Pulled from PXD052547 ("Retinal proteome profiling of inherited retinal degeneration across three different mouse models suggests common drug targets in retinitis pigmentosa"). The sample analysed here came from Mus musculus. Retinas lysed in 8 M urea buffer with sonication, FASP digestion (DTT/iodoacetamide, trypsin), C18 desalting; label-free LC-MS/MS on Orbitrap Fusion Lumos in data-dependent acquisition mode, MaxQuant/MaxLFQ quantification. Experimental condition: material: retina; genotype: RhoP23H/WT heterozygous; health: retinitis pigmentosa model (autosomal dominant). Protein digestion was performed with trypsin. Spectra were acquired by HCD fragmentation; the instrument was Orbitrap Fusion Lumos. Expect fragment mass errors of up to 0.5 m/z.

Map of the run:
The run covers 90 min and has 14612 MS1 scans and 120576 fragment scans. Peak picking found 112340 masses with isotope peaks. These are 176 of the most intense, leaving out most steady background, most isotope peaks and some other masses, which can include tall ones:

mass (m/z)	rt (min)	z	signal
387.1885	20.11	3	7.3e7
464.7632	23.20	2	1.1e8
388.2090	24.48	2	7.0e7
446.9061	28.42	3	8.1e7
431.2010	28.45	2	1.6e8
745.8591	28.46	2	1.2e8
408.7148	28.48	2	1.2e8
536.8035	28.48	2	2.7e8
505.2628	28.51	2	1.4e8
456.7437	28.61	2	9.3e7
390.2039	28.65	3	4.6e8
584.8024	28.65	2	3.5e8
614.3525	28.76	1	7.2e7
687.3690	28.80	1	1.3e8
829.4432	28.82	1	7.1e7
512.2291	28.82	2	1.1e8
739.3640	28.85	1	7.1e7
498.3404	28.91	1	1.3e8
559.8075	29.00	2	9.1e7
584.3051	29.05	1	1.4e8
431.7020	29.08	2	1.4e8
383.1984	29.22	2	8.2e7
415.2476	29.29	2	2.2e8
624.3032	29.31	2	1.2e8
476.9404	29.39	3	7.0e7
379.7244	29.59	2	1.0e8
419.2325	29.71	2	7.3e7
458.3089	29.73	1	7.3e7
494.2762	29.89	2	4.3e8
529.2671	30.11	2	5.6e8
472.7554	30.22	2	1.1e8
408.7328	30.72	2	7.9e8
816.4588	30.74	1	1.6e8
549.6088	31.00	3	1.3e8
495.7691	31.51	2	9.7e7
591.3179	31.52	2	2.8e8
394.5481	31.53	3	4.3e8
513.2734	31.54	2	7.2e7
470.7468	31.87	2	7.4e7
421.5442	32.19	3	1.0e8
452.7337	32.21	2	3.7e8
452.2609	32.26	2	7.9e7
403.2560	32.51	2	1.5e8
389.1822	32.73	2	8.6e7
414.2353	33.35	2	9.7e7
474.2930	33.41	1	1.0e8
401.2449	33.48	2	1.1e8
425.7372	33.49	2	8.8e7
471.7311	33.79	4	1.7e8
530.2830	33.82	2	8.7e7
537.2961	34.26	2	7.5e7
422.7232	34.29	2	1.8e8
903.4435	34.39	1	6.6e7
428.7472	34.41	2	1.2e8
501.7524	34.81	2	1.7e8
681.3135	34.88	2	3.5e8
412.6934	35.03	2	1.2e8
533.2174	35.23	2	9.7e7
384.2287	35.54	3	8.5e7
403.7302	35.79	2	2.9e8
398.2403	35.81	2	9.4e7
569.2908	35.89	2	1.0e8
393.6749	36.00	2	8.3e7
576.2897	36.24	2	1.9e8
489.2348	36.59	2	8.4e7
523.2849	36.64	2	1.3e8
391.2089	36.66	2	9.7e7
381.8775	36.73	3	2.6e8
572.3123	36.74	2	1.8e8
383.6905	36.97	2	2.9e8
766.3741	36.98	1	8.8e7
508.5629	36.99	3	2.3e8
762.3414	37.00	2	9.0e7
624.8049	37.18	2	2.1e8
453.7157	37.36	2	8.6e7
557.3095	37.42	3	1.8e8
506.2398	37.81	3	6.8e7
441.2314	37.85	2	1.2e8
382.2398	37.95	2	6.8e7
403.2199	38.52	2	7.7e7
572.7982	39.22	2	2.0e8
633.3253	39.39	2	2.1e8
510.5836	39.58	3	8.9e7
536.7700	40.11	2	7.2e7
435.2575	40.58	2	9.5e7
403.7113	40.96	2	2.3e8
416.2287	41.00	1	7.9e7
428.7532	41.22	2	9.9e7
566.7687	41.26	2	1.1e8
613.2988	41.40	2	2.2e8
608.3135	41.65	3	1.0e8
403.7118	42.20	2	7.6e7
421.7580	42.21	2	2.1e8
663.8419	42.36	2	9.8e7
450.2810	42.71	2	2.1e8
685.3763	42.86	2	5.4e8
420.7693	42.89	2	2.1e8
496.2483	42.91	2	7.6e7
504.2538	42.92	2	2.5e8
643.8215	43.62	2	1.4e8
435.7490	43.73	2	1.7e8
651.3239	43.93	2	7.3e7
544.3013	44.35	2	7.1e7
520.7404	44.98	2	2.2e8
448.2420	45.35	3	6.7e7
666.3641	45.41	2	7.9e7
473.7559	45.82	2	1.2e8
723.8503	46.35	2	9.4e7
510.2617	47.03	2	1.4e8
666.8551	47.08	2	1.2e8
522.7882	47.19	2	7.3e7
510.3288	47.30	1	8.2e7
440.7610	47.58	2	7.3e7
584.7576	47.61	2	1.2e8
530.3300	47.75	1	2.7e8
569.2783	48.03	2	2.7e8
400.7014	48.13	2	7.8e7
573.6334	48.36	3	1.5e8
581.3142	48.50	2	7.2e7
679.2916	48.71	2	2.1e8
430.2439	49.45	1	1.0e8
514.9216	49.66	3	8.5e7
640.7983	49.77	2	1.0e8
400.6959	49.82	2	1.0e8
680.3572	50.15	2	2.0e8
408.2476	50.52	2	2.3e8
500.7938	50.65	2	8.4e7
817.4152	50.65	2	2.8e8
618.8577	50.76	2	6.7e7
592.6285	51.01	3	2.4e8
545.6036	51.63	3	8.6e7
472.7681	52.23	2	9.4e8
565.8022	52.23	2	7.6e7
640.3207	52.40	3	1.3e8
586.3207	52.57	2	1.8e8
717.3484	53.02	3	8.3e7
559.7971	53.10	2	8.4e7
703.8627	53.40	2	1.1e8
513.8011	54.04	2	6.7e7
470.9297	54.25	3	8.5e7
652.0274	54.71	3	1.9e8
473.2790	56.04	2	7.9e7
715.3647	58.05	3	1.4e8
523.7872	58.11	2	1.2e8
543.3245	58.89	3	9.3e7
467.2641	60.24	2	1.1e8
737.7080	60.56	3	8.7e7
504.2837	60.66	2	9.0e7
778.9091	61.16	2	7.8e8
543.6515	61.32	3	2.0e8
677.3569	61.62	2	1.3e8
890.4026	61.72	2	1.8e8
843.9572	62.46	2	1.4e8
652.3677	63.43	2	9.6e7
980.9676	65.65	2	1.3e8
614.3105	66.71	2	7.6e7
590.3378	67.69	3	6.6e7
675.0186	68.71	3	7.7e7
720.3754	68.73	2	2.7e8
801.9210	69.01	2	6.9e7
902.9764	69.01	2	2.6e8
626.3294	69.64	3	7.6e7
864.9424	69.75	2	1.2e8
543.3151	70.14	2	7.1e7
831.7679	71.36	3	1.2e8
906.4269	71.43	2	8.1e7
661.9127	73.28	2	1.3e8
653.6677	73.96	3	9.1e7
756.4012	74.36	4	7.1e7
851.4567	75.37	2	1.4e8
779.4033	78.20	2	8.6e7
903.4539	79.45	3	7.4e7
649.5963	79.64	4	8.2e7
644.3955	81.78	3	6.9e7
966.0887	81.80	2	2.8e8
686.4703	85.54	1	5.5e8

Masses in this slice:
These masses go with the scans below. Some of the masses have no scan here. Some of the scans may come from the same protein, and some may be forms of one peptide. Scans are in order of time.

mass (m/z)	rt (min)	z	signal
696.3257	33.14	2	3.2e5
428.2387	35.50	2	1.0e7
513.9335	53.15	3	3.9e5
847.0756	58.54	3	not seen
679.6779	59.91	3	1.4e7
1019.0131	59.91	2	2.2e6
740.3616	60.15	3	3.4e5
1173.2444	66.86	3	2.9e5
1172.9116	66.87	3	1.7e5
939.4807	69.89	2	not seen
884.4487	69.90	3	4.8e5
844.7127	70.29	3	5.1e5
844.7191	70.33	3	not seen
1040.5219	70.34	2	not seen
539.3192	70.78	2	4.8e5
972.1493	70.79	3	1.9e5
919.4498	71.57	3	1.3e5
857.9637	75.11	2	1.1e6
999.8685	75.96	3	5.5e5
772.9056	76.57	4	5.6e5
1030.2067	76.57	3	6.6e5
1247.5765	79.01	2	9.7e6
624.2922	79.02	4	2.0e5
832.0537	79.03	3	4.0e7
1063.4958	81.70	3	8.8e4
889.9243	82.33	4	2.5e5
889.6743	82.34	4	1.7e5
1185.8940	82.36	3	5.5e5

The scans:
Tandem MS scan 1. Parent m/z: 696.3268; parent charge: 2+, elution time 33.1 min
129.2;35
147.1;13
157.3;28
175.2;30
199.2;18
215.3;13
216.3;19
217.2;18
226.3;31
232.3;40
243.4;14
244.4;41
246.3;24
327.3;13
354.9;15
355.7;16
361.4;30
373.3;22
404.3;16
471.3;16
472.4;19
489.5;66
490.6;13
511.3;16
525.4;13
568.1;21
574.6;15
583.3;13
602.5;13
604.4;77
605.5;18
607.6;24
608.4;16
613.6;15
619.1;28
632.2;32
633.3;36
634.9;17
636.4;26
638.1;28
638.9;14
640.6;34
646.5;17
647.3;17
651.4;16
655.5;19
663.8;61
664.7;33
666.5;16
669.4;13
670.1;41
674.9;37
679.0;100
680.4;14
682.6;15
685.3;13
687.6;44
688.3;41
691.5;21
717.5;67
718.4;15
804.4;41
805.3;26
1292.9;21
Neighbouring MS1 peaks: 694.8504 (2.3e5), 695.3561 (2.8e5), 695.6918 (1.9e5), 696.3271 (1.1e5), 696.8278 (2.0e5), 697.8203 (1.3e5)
Candidate sequences:
* VGSENTSLDQEGR	0.99
From: Retinitis pigmentosa 1-like 1 protein (Rp1l1, Q8CGM2)
Annotated peaks:
a2: 129.2
b2 or y1-H2O: 157.3
y1: 175.2
y2-NH3: 215.3
a3: 216.3
b3-H2O: 226.3
y2: 232.3
b3: 244.4
y3: 361.4
b4: 373.3
y4-H2O: 471.3
y4-NH3: 472.4
y4: 489.5
y4 13C: 490.6
y5: 604.4
y5 13C: 605.5
precursor-H2O²⁺: 687.6
y6: 717.5
y6 13C: 718.4
y7: 804.4
y7 13C: 805.3
y12: 1292.9

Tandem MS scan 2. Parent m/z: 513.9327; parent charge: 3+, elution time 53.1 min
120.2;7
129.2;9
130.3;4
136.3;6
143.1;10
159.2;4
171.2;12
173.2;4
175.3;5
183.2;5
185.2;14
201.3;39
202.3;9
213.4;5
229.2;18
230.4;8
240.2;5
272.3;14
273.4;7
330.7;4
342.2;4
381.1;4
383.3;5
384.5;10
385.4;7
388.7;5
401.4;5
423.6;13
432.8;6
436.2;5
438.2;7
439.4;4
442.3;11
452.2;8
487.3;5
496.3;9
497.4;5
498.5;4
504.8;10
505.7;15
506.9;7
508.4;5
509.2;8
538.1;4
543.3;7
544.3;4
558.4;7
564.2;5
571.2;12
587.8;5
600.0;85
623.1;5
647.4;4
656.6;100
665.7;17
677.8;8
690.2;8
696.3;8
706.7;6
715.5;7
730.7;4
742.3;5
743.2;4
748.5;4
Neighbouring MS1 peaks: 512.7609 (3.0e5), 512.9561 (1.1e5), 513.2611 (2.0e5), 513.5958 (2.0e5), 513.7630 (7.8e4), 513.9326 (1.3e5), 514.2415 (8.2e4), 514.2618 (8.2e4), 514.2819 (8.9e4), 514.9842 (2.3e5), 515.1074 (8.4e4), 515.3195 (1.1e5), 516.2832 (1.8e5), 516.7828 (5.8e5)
Candidate sequences: none found

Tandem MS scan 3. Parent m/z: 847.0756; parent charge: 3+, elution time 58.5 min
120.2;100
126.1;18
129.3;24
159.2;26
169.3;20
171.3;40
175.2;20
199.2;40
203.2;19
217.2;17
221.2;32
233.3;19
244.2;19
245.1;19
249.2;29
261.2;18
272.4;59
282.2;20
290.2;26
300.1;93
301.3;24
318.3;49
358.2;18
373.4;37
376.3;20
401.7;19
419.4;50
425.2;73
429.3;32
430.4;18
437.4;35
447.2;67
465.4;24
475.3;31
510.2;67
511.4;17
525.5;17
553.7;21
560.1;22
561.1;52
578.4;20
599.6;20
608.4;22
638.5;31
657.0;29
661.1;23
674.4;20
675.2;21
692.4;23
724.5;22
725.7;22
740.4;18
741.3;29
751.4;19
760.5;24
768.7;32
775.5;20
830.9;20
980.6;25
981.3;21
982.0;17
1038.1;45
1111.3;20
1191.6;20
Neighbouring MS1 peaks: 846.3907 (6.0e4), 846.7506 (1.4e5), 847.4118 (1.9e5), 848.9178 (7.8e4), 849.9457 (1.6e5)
Candidate sequences:
* ESTFLDEGPN(deam)EQEITPLQHTPR	0.45
* ESTFLDEGPNEQ(deam)EITPLQHTPR	0.45
From: Microtubule-associated protein 1A (Map1a, Q9QYR6)
Annotated peaks under the best match:
immonium F: 120.2
y1: 175.2
b2-H2O: 199.2
b2: 217.2
y2: 272.4
a3: 290.2
b3: 318.3
y3: 373.4
y6²⁺: 376.3
b4: 465.4
y8²⁺: 475.3
y4: 510.2
y4 13C: 511.4
b5: 578.4
y5: 638.5
b12²⁺: 675.2
y6: 751.4
y20³⁺: 775.5
y14²⁺: 830.9
y18²⁺: 1038.1

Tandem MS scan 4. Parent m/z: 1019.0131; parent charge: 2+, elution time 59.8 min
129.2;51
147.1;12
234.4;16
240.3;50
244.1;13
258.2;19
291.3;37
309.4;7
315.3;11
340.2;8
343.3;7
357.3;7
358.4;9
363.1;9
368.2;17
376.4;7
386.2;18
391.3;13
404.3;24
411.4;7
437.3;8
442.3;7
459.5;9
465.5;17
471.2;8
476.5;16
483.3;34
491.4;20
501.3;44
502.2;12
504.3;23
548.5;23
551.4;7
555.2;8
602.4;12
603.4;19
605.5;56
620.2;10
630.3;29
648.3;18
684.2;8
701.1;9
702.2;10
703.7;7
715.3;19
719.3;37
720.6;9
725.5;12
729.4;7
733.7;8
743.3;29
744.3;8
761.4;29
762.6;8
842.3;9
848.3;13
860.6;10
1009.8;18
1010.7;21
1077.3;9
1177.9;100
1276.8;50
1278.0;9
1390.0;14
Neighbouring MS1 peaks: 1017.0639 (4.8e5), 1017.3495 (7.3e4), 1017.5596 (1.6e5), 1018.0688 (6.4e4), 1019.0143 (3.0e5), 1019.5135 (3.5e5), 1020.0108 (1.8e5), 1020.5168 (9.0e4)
Candidate sequences:
* EKGADFLVTEVENGGSLGSK	0.99
From: Pyruvate kinase PKM (Pkm, P52480)
Annotated peaks:
y1-H2O: 129.2
y1: 147.1
y2: 234.4
b2-H2O: 240.3
b2: 258.2
y3: 291.3
b3: 315.3
a4: 358.4
b4-H2O: 368.2
b4: 386.2
y4: 404.3
b5-H2O: 483.3
y5: 491.4
b5: 501.3
b5 13C: 502.2
y6: 548.5
y7: 605.5
b6: 648.3
y8: 719.3
b7-H2O: 743.3
b7-H2O 13C: 744.3
b7: 761.4
b7 13C: 762.6
y9: 848.3
b8: 860.6
y12: 1177.9
y13: 1276.8
y13 13C: 1278.0
y14: 1390.0

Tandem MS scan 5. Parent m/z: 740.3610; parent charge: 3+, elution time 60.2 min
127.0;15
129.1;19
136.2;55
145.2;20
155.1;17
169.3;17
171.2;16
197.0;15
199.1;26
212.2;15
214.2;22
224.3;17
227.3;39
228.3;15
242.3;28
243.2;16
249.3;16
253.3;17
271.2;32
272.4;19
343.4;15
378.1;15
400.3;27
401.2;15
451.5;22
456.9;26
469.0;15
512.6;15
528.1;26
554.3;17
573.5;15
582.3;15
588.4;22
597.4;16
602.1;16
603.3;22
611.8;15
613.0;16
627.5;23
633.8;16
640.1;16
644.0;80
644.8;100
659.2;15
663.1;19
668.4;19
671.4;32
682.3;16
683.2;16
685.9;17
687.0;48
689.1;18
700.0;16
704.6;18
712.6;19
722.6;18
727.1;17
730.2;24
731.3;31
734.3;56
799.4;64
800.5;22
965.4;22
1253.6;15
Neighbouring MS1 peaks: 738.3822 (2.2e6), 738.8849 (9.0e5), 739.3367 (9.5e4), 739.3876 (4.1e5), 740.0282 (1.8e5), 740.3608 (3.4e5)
Candidate sequences:
* GSSGPPVYVDLAYIPNHC(cam)SGK via the M+1 peak	0.30
* none of these	0.70
From: Microtubule-associated protein 1A (Map1a, Q9QYR6), if the peptide is right
Annotated peaks:
b2-H2O: 127.0
y1-H2O: 129.1
immonium Y: 136.2
b2: 145.2
b3-H2O: 214.2
b4-H2O: 271.2
y7²⁺: 400.3
y4: 451.5
y8²⁺: 456.9
b7: 582.3
y5: 588.4
precursor-H2O³⁺: 734.3
y7: 799.4
y7 13C: 800.5

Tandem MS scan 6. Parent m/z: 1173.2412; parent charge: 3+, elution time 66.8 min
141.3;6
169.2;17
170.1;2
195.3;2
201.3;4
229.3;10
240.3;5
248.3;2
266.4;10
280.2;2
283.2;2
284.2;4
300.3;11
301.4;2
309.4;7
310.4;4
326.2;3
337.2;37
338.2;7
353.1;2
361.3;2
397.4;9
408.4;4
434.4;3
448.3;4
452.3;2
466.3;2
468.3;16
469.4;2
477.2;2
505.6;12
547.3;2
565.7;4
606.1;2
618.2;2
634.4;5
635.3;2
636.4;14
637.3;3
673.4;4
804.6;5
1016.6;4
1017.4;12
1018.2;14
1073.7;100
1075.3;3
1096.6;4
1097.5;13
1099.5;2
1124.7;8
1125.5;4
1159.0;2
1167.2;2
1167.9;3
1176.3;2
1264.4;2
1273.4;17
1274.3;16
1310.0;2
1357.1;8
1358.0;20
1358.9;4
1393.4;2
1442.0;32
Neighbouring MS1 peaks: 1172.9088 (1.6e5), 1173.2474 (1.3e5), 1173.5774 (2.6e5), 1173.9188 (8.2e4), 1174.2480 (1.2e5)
Candidate sequences:
* DLAPAPAPAPAPSLPGN(deam)LGDGTLSC(cam)RPEC(cam)SGELTK	0.20
* DLAPAPAPAPAPSLPGNLGDGTLSC(cam)RPEC(cam)SGELTK via the M+1 peak	0.15
* none of these	0.65
From: Microtubule-associated protein 1A (Map1a, Q9QYR6), if the peptide is right
Annotated peaks under the best match:
a2: 201.3
b2: 229.3
y2: 248.3
b3: 300.3
b4: 397.4
b5: 468.3
b5 13C: 469.4
y6: 634.4
y6 13C: 635.3
b7: 636.4
b7 13C: 637.3
b9: 804.6
y32³⁺: 1073.7
y33³⁺: 1097.5
y26²⁺: 1358.0
y27²⁺: 1393.4
y28²⁺: 1442.0

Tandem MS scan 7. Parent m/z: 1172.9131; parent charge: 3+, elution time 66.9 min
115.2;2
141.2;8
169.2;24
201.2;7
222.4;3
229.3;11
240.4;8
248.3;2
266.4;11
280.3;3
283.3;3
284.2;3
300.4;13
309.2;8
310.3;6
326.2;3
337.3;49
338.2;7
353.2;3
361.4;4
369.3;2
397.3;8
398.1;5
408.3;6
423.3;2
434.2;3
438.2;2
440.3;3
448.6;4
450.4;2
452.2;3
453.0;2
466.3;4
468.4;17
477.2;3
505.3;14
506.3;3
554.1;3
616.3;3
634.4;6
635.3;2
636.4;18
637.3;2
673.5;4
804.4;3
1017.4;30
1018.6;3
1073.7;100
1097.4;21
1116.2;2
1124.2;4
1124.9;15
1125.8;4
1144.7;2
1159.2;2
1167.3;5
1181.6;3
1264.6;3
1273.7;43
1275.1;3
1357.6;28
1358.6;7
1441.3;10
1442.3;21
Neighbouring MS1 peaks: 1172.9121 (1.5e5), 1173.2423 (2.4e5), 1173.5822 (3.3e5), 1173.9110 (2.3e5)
Candidate sequences:
* DLAPAPAPAPAPSLPGNLGDGTLSC(cam)RPEC(cam)SGELTK	0.90
From: Microtubule-associated protein 1A (Map1a, Q9QYR6)
Annotated peaks:
a2: 201.2
b2: 229.3
y2: 248.3
b3: 300.4
y3: 361.4
a4: 369.3
b4: 397.3
a5: 440.3
b5-H2O: 450.4
b5: 468.4
y6: 634.4
y6 13C: 635.3
b7: 636.4
b7 13C: 637.3
b9: 804.4
y30³⁺: 1017.4
y32³⁺: 1073.7
y33³⁺: 1097.4
y21²⁺: 1124.9
y26²⁺: 1357.6
y28²⁺: 1441.3
b29²⁺: 1442.3

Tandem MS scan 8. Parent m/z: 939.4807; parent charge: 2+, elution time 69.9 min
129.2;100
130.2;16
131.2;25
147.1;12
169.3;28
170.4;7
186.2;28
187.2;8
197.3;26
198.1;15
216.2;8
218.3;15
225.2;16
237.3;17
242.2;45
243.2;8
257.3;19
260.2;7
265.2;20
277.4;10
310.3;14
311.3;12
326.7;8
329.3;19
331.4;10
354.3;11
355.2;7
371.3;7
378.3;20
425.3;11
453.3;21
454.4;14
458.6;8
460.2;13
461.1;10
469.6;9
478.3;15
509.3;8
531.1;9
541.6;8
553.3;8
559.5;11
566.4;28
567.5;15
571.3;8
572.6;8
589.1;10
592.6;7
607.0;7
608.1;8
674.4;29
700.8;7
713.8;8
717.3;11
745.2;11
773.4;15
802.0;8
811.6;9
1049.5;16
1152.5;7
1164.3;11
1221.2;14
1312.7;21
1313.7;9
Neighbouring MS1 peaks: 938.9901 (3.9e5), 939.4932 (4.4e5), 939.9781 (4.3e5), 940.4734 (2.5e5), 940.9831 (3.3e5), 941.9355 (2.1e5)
Candidate sequences:
* AGKPVIC(cam)ATQ(deam)MLESMIK	0.95
From: Pyruvate kinase PKM (Pkm, P52480)
Annotated peaks:
b2 or y1-H2O: 129.2
y1: 147.1
y2-H2O: 242.2
b3: 257.3
y2: 260.2
b4: 354.3
a5: 425.3
b5: 453.3
y4: 478.3
y9²⁺: 541.6
b6: 566.4
y14²⁺: 811.6
y10: 1152.5
y11: 1312.7
y11 13C: 1313.7

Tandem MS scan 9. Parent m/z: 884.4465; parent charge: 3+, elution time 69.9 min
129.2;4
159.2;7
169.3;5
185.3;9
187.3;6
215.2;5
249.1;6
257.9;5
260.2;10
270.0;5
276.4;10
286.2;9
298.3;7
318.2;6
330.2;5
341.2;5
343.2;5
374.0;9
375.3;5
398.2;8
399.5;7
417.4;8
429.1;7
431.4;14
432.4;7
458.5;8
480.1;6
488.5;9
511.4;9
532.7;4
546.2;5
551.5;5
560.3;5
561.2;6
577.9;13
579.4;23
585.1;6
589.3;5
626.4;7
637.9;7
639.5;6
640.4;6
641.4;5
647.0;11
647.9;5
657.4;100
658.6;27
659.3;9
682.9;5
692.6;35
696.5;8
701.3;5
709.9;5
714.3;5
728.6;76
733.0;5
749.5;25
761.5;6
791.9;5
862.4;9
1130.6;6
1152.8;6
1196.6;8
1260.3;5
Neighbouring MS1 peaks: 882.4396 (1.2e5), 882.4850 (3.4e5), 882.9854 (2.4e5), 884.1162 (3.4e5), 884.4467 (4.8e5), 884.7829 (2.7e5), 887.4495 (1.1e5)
Candidate sequences:
* HNVEVLGILSDDVETDSVAPGENLK via the M+1 peak	0.85
* none of these	0.15
From: Eukaryotic peptide chain release factor GTP-binding subunit ERF3A (Gspt1, Q8R050)
Annotated peaks:
y1-H2O: 129.2
y2: 260.2
b7²⁺: 375.3
b9²⁺: 488.5
y5: 560.3
b5: 579.4
y6-H2O: 639.5
b12²⁺: 647.0
y6: 657.4
y6 13C: 658.6
b6: 692.6
b13²⁺: 696.5
y7: 728.6
b7: 749.5
b8: 862.4

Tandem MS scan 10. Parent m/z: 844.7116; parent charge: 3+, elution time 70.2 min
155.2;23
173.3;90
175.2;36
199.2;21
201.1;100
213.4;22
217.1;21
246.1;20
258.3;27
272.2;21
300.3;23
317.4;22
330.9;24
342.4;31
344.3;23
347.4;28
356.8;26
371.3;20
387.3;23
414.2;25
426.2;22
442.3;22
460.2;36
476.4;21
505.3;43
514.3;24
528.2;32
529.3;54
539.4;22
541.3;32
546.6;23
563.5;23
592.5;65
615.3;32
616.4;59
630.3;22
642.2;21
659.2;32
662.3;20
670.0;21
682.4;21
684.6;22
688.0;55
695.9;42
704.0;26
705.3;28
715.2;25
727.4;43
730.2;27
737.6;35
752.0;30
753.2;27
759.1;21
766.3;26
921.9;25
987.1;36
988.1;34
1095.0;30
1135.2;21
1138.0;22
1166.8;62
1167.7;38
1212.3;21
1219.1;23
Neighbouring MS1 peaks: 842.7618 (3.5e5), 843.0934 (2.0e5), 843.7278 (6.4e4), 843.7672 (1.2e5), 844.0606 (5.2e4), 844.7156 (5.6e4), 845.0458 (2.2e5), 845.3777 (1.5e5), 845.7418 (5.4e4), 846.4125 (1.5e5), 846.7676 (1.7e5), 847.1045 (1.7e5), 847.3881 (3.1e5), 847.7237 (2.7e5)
Candidate sequences:
* AEGSDVANAVLDGADC(cam)IM(ox)LSGETAK with a sodium ion in place of a proton (+21.982 Da); the site is not settled	0.90
From: Pyruvate kinase PKM (Pkm, P52480)
Annotated peaks:
b2: 201.1
b5: 460.2
y5: 505.3
b7: 630.3
y13²⁺: 695.9
y7: 705.3
y22²⁺: 1138.0
y23²⁺: 1166.8

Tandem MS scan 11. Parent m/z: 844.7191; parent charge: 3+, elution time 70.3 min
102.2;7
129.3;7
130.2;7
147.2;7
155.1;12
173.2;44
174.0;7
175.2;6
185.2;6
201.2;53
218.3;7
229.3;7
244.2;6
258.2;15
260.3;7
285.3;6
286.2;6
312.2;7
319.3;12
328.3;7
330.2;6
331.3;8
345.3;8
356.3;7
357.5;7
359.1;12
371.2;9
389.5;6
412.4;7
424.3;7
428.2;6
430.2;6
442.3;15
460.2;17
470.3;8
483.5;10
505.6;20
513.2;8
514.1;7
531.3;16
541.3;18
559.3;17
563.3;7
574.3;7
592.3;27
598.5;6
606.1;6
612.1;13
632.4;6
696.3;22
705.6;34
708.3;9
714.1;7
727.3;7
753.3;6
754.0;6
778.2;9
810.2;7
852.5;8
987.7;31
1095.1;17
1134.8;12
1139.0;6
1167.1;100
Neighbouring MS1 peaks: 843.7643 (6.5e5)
Same precursor as scan 10 and at about the same time. A modification may sit on another residue here, which would move the fragments between the two sites. The peaks in common include scan 10's b2, b5 and y7.
Candidate sequences:
* AEGSDVANAVLDGADC(cam)IM(ox)LSGETAK plus a sodium ion in place of a proton (+21.982 Da), site not determined	0.90
From: Pyruvate kinase PKM (Pkm, P52480)
Annotated peaks:
y1: 147.2
a2: 173.2
b2: 201.2
y2: 218.3
b3: 258.2
y3: 319.3
b4: 345.3
b5-H2O: 442.3
b5: 460.2
y9²⁺: 483.5
a6: 531.3
b6-H2O: 541.3
b6: 559.3
y6: 592.3
y7: 705.6
b8-NH3: 727.3
y15²⁺: 810.2
y8: 852.5
y19²⁺: 987.7

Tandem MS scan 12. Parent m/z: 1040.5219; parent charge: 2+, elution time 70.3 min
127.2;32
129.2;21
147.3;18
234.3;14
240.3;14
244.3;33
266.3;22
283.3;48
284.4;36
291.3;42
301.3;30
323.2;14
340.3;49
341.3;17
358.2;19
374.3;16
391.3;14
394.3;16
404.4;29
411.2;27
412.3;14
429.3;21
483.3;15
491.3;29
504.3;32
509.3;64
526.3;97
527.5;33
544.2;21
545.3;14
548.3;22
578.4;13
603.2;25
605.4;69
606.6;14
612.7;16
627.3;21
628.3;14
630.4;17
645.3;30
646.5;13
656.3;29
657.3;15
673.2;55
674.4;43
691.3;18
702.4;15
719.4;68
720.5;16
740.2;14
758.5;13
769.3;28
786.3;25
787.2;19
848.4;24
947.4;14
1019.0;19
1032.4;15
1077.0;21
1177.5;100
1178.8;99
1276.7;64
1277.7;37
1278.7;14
Against scan 4, this peptide measures about 43.02 Da heavier. Shared peaks include scan 4's y4, y5, y6, y7, y8, y9, y12 and y13. Shifted by that mass: scan 4's b2 to 301.3, b3 to 358.2, b4 to 429.3, b5 to 544.2, b6 to 691.3.
Candidate sequences:
* EK(carb)GADFLVTEVENGGSLGSK	0.90
From: Pyruvate kinase PKM (Pkm, P52480)
Annotated peaks:
y1-H2O: 129.2
y1: 147.3
y2: 234.3
y3: 291.3
b2: 301.3
b3-H2O: 340.3
b3: 358.2
y4: 404.4
b4-H2O: 411.2
b4: 429.3
y5: 491.3
b5-H2O: 526.3
b5-H2O 13C: 527.5
b5: 544.2
y6: 548.3
y7: 605.4
b6: 691.3
y8-NH3: 702.4
y8: 719.4
y8 13C: 720.5
y9: 848.4
y12: 1177.5
y13: 1276.7
y13 13C: 1277.7

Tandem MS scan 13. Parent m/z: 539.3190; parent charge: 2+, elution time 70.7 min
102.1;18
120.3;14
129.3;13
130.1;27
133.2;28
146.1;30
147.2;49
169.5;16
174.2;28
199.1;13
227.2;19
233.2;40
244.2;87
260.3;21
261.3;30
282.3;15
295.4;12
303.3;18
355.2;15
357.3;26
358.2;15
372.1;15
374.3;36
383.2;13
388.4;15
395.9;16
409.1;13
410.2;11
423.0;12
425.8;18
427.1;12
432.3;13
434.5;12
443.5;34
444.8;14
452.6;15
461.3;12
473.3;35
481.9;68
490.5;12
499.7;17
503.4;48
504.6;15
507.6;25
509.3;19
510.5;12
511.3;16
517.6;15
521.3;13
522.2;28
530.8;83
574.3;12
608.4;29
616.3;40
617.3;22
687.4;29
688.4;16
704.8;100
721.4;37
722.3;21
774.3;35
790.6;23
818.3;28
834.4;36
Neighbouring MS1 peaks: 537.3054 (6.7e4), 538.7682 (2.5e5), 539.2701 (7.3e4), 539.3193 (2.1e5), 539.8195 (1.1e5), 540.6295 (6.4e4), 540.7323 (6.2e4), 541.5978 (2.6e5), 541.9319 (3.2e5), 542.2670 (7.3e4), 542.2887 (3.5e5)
Candidate sequences:
* KDLFGEKIK	0.98
From: Guanine nucleotide-binding protein G(o) subunit alpha (Gnao1, P18872)
Annotated peaks:
y1-NH3: 130.1
y1: 147.2
b2-NH3: 227.2
b2: 244.2
y2: 260.3
b3: 357.3
y3: 388.4
y5: 574.3
y6: 721.4
y6 13C: 722.3
b7: 818.3
y7: 834.4

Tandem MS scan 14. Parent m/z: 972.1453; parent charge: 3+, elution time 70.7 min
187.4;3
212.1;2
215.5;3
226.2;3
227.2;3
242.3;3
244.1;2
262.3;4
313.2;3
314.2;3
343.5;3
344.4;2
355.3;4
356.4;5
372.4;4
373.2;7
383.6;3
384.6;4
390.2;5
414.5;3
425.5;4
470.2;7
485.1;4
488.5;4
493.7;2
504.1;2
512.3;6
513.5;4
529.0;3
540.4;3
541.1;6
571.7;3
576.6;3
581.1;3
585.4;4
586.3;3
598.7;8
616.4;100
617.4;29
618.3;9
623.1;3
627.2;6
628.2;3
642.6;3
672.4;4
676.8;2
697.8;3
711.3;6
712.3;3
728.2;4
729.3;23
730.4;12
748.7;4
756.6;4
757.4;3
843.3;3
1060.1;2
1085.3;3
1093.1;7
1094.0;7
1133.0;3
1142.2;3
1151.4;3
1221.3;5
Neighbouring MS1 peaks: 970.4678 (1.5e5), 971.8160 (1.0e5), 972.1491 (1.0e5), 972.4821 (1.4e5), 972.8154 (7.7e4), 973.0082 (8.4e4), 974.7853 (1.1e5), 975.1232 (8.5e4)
Candidate sequences:
* SPQAQDTLGSLAGGQTGC(cam)TIQLLPEQDK via the M+1 peak	0.35
* SPQAQDTLGSLAGGQ(deam)TGC(cam)TIQLLPEQDK	0.25
* SPQAQDTLGSLAGGQTGC(cam)TIQ(deam)LLPEQDK	0.15
* SPQAQDTLGSLAGGQTGC(cam)TIQLLPEQ(deam)DK	0.05
* none of these	0.20
From: Microtubule-associated protein 1A (Map1a, Q9QYR6), if the peptide is right
Annotated peaks under the best match:
y2-H2O: 244.1
y2: 262.3
b3: 313.2
y3: 390.2
b5: 512.3
y5: 616.4
y5 13C: 617.4
y6: 729.3
y6 13C: 730.4

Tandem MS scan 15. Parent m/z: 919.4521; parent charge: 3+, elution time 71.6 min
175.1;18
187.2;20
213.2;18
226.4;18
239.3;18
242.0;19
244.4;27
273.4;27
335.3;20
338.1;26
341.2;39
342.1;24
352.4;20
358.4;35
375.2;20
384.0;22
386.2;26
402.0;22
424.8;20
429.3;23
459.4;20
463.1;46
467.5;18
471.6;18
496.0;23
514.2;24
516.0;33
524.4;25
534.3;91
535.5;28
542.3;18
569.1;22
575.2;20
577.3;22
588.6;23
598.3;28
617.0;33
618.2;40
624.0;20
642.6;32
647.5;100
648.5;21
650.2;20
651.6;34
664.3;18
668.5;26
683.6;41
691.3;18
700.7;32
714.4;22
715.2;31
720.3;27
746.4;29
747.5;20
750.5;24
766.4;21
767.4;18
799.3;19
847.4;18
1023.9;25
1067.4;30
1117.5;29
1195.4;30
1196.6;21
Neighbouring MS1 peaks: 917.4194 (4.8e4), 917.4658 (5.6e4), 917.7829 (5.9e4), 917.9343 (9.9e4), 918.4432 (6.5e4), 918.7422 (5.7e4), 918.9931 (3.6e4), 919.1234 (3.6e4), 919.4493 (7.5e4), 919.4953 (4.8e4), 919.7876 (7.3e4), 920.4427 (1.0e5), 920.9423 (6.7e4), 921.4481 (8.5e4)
Candidate sequences:
* LPNTC(cam)NFSIQGSQLQGYTVLAQC(cam)R via the M+1 peak	0.85
* none of these	0.15
From: Selenocysteine lyase (Scly, Q9JLI6)
Annotated peaks:
y1: 175.1
y2: 335.3
y3: 463.1
y4: 534.3
y4 13C: 535.5
y10²⁺: 598.3
b11²⁺: 617.0
y5: 647.5
y5 13C: 648.5
b12-H2O²⁺: 651.6
b13-H2O²⁺: 715.2
y6: 746.4
y7 or b7: 847.4
y9: 1067.4

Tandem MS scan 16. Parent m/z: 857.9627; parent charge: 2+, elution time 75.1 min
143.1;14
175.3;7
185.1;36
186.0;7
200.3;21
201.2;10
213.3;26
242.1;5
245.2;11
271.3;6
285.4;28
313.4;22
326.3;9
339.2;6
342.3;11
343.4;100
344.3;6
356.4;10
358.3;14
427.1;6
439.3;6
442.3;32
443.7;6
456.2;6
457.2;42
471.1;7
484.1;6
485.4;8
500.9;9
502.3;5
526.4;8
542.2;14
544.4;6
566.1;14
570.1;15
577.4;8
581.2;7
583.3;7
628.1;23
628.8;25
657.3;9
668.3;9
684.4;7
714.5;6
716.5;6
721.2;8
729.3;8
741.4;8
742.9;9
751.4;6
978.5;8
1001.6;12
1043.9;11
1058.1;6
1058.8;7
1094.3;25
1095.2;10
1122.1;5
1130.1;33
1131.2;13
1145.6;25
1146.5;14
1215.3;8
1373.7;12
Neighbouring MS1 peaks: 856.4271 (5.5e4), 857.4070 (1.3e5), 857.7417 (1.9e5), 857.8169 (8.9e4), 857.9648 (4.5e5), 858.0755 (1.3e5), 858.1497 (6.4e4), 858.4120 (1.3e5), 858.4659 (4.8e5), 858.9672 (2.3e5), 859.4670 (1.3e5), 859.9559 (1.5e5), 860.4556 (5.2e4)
Candidate sequences:
* VIEDLSGPYIWVPAR	0.99
From: Disks large homolog 4 (Dlg4, Q62108)
Annotated peaks:
y1: 175.3
a2: 185.1
b2: 213.3
y3-NH3: 326.3
b3: 342.3
y3: 343.4
b4-H2O: 439.3
y4: 442.3
b4: 457.2
a5: 542.2
b5: 570.1
b6: 657.3
b7: 714.5
y6: 741.4
y8: 1001.6
y10: 1145.6
y10 13C: 1146.5
y12: 1373.7

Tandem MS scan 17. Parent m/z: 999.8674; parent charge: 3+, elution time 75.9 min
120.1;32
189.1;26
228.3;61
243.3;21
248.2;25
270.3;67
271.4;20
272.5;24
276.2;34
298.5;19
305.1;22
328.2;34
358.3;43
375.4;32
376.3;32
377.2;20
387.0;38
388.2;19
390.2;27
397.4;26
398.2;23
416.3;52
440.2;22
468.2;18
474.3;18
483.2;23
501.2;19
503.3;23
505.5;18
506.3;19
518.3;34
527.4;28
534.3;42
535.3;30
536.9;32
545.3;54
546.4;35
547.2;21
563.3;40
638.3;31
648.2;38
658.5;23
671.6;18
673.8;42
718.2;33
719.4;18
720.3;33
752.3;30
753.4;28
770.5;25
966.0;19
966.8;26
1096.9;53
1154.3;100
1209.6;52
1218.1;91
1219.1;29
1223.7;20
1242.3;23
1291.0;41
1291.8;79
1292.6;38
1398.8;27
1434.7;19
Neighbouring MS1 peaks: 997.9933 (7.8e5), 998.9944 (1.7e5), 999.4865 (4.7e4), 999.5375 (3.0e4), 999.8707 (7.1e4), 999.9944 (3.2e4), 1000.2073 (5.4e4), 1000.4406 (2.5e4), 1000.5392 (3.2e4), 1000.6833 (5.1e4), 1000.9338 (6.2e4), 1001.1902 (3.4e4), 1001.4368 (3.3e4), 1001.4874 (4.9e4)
Candidate sequences:
* TSVQFQN(deam)FLPTVVHPGDLQTQLAVQTK	0.45
* TSVQFQNFLPTVVHPGDLQTQLAVQTK via the M+1 peak	0.20
* TSVQFQNFLPTVVHPGDLQ(deam)TQLAVQTK	0.10
* TSVQFQ(deam)NFLPTVVHPGDLQTQLAVQTK	0.05
* none of these	0.20
From: AP-2 complex subunit alpha-1 (Ap2a1, P17426), if the peptide is right
Annotated peaks under the best match:
immonium F: 120.1
b2: 189.1
y2: 248.2
b3-H2O: 270.3
y3: 376.3
b4: 416.3
b5-H2O: 545.3
b5: 563.3
y7-NH3: 770.5
y18²⁺: 966.8
y20²⁺: 1096.9
y21²⁺: 1154.3
y22²⁺: 1218.1
y23²⁺: 1291.8
y13: 1398.8

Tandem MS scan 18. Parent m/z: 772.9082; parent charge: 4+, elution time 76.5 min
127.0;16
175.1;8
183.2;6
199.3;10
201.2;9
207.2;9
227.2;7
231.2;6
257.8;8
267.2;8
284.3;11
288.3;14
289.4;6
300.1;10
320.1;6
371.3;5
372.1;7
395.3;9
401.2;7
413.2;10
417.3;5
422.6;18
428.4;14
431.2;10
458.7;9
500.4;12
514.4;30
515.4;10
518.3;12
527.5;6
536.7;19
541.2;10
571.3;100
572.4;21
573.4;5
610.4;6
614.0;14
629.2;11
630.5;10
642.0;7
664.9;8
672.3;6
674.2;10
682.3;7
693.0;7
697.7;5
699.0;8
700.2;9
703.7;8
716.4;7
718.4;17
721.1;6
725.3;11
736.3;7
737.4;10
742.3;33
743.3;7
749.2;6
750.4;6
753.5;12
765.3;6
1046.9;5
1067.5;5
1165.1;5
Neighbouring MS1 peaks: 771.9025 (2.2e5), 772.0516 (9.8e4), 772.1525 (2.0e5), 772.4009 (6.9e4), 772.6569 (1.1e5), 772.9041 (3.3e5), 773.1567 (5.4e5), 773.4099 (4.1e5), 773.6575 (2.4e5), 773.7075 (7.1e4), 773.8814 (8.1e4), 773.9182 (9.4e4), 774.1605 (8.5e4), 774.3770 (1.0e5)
Candidate sequences:
* EATESFASDPILYRPVAVALDTK(carb)GPEIR	0.90
From: Pyruvate kinase PKM (Pkm, P52480)
Annotated peaks:
y1: 175.1
b2-H2O: 183.2
b2: 201.2
y4²⁺: 257.8
y2: 288.3
b4-H2O: 413.2
y3: 417.3
y7²⁺: 422.6
b4: 431.2
y4: 514.4
y4 13C: 515.4
b5: 518.3
y5: 571.3
y5 13C: 572.4
b7-H2O: 718.4
b7: 736.3
y6: 742.3
y6 13C: 743.3

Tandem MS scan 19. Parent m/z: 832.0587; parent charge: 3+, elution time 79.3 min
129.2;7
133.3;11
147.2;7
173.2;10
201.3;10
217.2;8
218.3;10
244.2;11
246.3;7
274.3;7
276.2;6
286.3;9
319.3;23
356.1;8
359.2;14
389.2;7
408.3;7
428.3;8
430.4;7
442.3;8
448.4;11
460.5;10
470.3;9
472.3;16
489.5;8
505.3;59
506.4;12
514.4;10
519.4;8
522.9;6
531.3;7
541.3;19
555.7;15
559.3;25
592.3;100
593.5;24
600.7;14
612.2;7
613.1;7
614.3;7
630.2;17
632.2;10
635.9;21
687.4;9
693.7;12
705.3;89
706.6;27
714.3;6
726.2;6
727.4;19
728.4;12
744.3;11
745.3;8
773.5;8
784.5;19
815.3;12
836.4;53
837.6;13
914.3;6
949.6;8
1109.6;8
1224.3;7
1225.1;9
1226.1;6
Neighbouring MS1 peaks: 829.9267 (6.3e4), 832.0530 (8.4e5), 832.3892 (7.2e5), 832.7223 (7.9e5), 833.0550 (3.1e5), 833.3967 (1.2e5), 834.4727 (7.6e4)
Compared with scan 10, the neutral mass is about 37.96 Da lighter. Recurring here: that scan's b7, y5 and y7.
Candidate sequences:
* AEGSDVANAVLDGADC(cam)IMLSGETAK	0.99
From: Pyruvate kinase PKM (Pkm, P52480)
Annotated peaks:
y1-H2O: 129.2
y1: 147.2
a2 or b4²⁺: 173.2
b2 or y2-NH3: 201.3
y2: 218.3
y3: 319.3
b5-H2O: 442.3
y4: 448.4
y5: 505.3
y5 13C: 506.4
b11²⁺: 514.4
a6: 531.3
b6-H2O: 541.3
b6: 559.3
y6: 592.3
y6 13C: 593.5
b13²⁺: 600.7
b7-H2O: 612.2
b7: 630.2
b14²⁺: 635.9
y7-H2O: 687.4
b15²⁺: 693.7
y7: 705.3
b8-H2O: 726.2
b8-NH3: 727.4
b8: 744.3
b16²⁺: 773.5
b9: 815.3
y8: 836.4
b10: 914.3
y9: 949.6
y10: 1109.6

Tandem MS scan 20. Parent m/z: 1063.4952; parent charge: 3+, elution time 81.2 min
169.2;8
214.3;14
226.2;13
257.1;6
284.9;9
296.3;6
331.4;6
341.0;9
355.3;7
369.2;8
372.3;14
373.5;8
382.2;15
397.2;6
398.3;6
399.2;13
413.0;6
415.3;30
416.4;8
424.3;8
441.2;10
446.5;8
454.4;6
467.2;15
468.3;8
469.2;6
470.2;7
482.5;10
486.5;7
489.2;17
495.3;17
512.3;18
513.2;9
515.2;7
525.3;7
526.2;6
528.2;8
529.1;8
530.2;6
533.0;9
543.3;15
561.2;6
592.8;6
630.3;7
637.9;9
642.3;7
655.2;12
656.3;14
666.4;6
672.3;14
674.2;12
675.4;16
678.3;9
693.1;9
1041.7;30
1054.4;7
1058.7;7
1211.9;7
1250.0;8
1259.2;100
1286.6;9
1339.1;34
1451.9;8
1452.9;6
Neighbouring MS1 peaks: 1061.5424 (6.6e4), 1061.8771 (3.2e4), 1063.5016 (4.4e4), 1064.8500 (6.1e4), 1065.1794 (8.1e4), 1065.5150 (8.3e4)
Candidate sequences: unidentified

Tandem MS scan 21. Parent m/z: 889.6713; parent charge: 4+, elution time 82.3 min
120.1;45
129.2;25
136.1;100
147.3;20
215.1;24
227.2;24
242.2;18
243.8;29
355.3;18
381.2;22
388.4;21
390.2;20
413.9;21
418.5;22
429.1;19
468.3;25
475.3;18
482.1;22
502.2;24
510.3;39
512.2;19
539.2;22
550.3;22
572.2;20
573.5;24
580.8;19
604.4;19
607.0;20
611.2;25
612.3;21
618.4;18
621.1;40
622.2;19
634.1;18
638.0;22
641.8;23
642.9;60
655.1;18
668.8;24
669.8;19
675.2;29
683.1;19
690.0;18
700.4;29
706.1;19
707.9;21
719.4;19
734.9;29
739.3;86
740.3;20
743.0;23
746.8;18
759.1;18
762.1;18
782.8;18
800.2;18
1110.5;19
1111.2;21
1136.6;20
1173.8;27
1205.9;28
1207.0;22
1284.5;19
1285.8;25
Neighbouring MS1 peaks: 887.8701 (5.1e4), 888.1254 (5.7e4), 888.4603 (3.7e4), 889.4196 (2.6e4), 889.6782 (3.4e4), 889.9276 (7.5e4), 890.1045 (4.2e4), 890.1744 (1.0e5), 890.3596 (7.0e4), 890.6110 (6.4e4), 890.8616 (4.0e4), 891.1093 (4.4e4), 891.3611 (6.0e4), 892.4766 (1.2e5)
Candidate sequences:
* KSPLTIC(cam)FPEYPGSNTYEDAAAYIQTQFESK	0.90
From: Guanine nucleotide-binding protein G(o) subunit alpha (Gnao1, P18872)
Annotated peaks:
immonium F: 120.1
y1-H2O: 129.2
immonium Y: 136.1
y1: 147.3
y4: 510.3
b11²⁺: 668.8
y6: 739.3
y6 13C: 740.3
b10: 1173.8
y11: 1285.8

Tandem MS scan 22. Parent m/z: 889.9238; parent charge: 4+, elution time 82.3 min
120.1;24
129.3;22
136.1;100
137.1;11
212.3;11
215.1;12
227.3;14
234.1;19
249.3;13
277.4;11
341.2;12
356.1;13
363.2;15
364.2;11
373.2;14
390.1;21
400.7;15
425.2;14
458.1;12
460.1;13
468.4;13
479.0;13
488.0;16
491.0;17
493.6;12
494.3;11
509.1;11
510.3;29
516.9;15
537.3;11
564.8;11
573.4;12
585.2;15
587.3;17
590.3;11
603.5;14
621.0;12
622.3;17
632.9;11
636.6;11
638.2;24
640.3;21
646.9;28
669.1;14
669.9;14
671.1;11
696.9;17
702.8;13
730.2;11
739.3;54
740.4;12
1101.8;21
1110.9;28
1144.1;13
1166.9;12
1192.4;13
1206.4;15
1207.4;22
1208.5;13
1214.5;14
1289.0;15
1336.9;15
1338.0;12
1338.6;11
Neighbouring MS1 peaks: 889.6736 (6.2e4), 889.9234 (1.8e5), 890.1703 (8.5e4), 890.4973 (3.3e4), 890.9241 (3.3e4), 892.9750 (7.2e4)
Candidate sequences:
* KSPLTIC(cam)FPEYPGSNTYEDAAAYIQTQFESK via the M+1 peak	0.75
* KSPLTIC(cam)FPEYPGSN(deam)TYEDAAAYIQTQFESK	0.10
* none of these	0.15
From: Guanine nucleotide-binding protein G(o) subunit alpha (Gnao1, P18872)
Annotated peaks under the best match:
immonium F: 120.1
immonium Y: 136.1
y2: 234.1
y3: 363.2
b7²⁺: 400.7
y8²⁺: 491.0
y4: 510.3
b10²⁺: 587.3
b6-H2O: 622.3
y5: 638.2
b6: 640.3
b11²⁺: 669.1
y6: 739.3
y6 13C: 740.4
y20²⁺: 1110.9
y21²⁺: 1192.4
b22²⁺: 1207.4
y10: 1214.5
b23²⁺: 1289.0
y12-H2O: 1338.6

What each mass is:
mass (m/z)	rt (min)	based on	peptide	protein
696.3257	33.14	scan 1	VGSENTSLDQEGR	Rp1l1
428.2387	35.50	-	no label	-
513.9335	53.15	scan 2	no label	-
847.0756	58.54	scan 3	ESTFLDEGPN(deam)EQEITPLQHTPR (site uncertain)	Map1a
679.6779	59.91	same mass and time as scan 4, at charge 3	EKGADFLVTEVENGGSLGSK	Pkm
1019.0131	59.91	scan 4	EKGADFLVTEVENGGSLGSK	Pkm
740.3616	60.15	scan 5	GSSGPPVYVDLAYIPNHC(cam)SGK via the M+1 peak (only a guess)	Map1a, if the peptide is right
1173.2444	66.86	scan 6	DLAPAPAPAPAPSLPGN(deam)LGDGTLSC(cam)RPEC(cam)SGELTK (only a guess)	Map1a, if the peptide is right
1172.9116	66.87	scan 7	DLAPAPAPAPAPSLPGNLGDGTLSC(cam)RPEC(cam)SGELTK	Map1a
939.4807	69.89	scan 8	AGKPVIC(cam)ATQ(deam)MLESMIK	Pkm
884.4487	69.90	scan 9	HNVEVLGILSDDVETDSVAPGENLK via the M+1 peak	Gspt1
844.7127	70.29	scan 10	AEGSDVANAVLDGADC(cam)IM(ox)LSGETAK + a sodium ion in place of a proton (+21.982 Da) (site open)	Pkm
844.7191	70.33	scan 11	AEGSDVANAVLDGADC(cam)IM(ox)LSGETAK and a sodium ion in place of a proton (+21.982 Da), position not fixed by the fragments	Pkm
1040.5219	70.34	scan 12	EK(carb)GADFLVTEVENGGSLGSK	Pkm
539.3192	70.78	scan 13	KDLFGEKIK	Gnao1
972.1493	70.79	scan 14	SPQAQDTLGSLAGGQTGC(cam)TIQLLPEQDK via the M+1 peak (only a guess)	Map1a, if the peptide is right
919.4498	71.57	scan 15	LPNTC(cam)NFSIQGSQLQGYTVLAQC(cam)R via the M+1 peak	Scly
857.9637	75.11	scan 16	VIEDLSGPYIWVPAR	Dlg4
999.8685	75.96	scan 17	TSVQFQN(deam)FLPTVVHPGDLQTQLAVQTK (only a guess)	Ap2a1, if the peptide is right
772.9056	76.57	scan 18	EATESFASDPILYRPVAVALDTK(carb)GPEIR	Pkm
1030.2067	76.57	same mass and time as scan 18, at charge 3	EATESFASDPILYRPVAVALDTK(carb)GPEIR	Pkm
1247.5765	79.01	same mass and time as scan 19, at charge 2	AEGSDVANAVLDGADC(cam)IMLSGETAK	Pkm
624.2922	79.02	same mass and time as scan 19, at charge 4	AEGSDVANAVLDGADC(cam)IMLSGETAK	Pkm
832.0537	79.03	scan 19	AEGSDVANAVLDGADC(cam)IMLSGETAK	Pkm
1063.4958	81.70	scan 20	no label	-
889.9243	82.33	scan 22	KSPLTIC(cam)FPEYPGSNTYEDAAAYIQTQFESK via the M+1 peak (modification uncertain)	Gnao1
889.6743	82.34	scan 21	KSPLTIC(cam)FPEYPGSNTYEDAAAYIQTQFESK	Gnao1
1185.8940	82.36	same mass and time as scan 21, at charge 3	KSPLTIC(cam)FPEYPGSNTYEDAAAYIQTQFESK	Gnao1

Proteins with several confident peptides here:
- Scans 3 and 7: 2 peptides of Microtubule-associated protein 1A (Map1a, Q9QYR6). These scans cover residues 1698-1719 and 2289-2323 of its 2776 residues. Scans 5, 6 and 14 may belong here too.
- Scans 4, 8, 10, 11, 12, 18 and 19: 4 peptides of Pyruvate kinase PKM (Pkm, P52480). These scans cover residues 93-120, 187-206, 320-336 and 343-367 of its 531 residues.
- Scans 13, 21 and 22: 2 peptides of Guanine nucleotide-binding protein G(o) subunit alpha (Gnao1, P18872). These scans cover residues 272-311 of its 354 residues.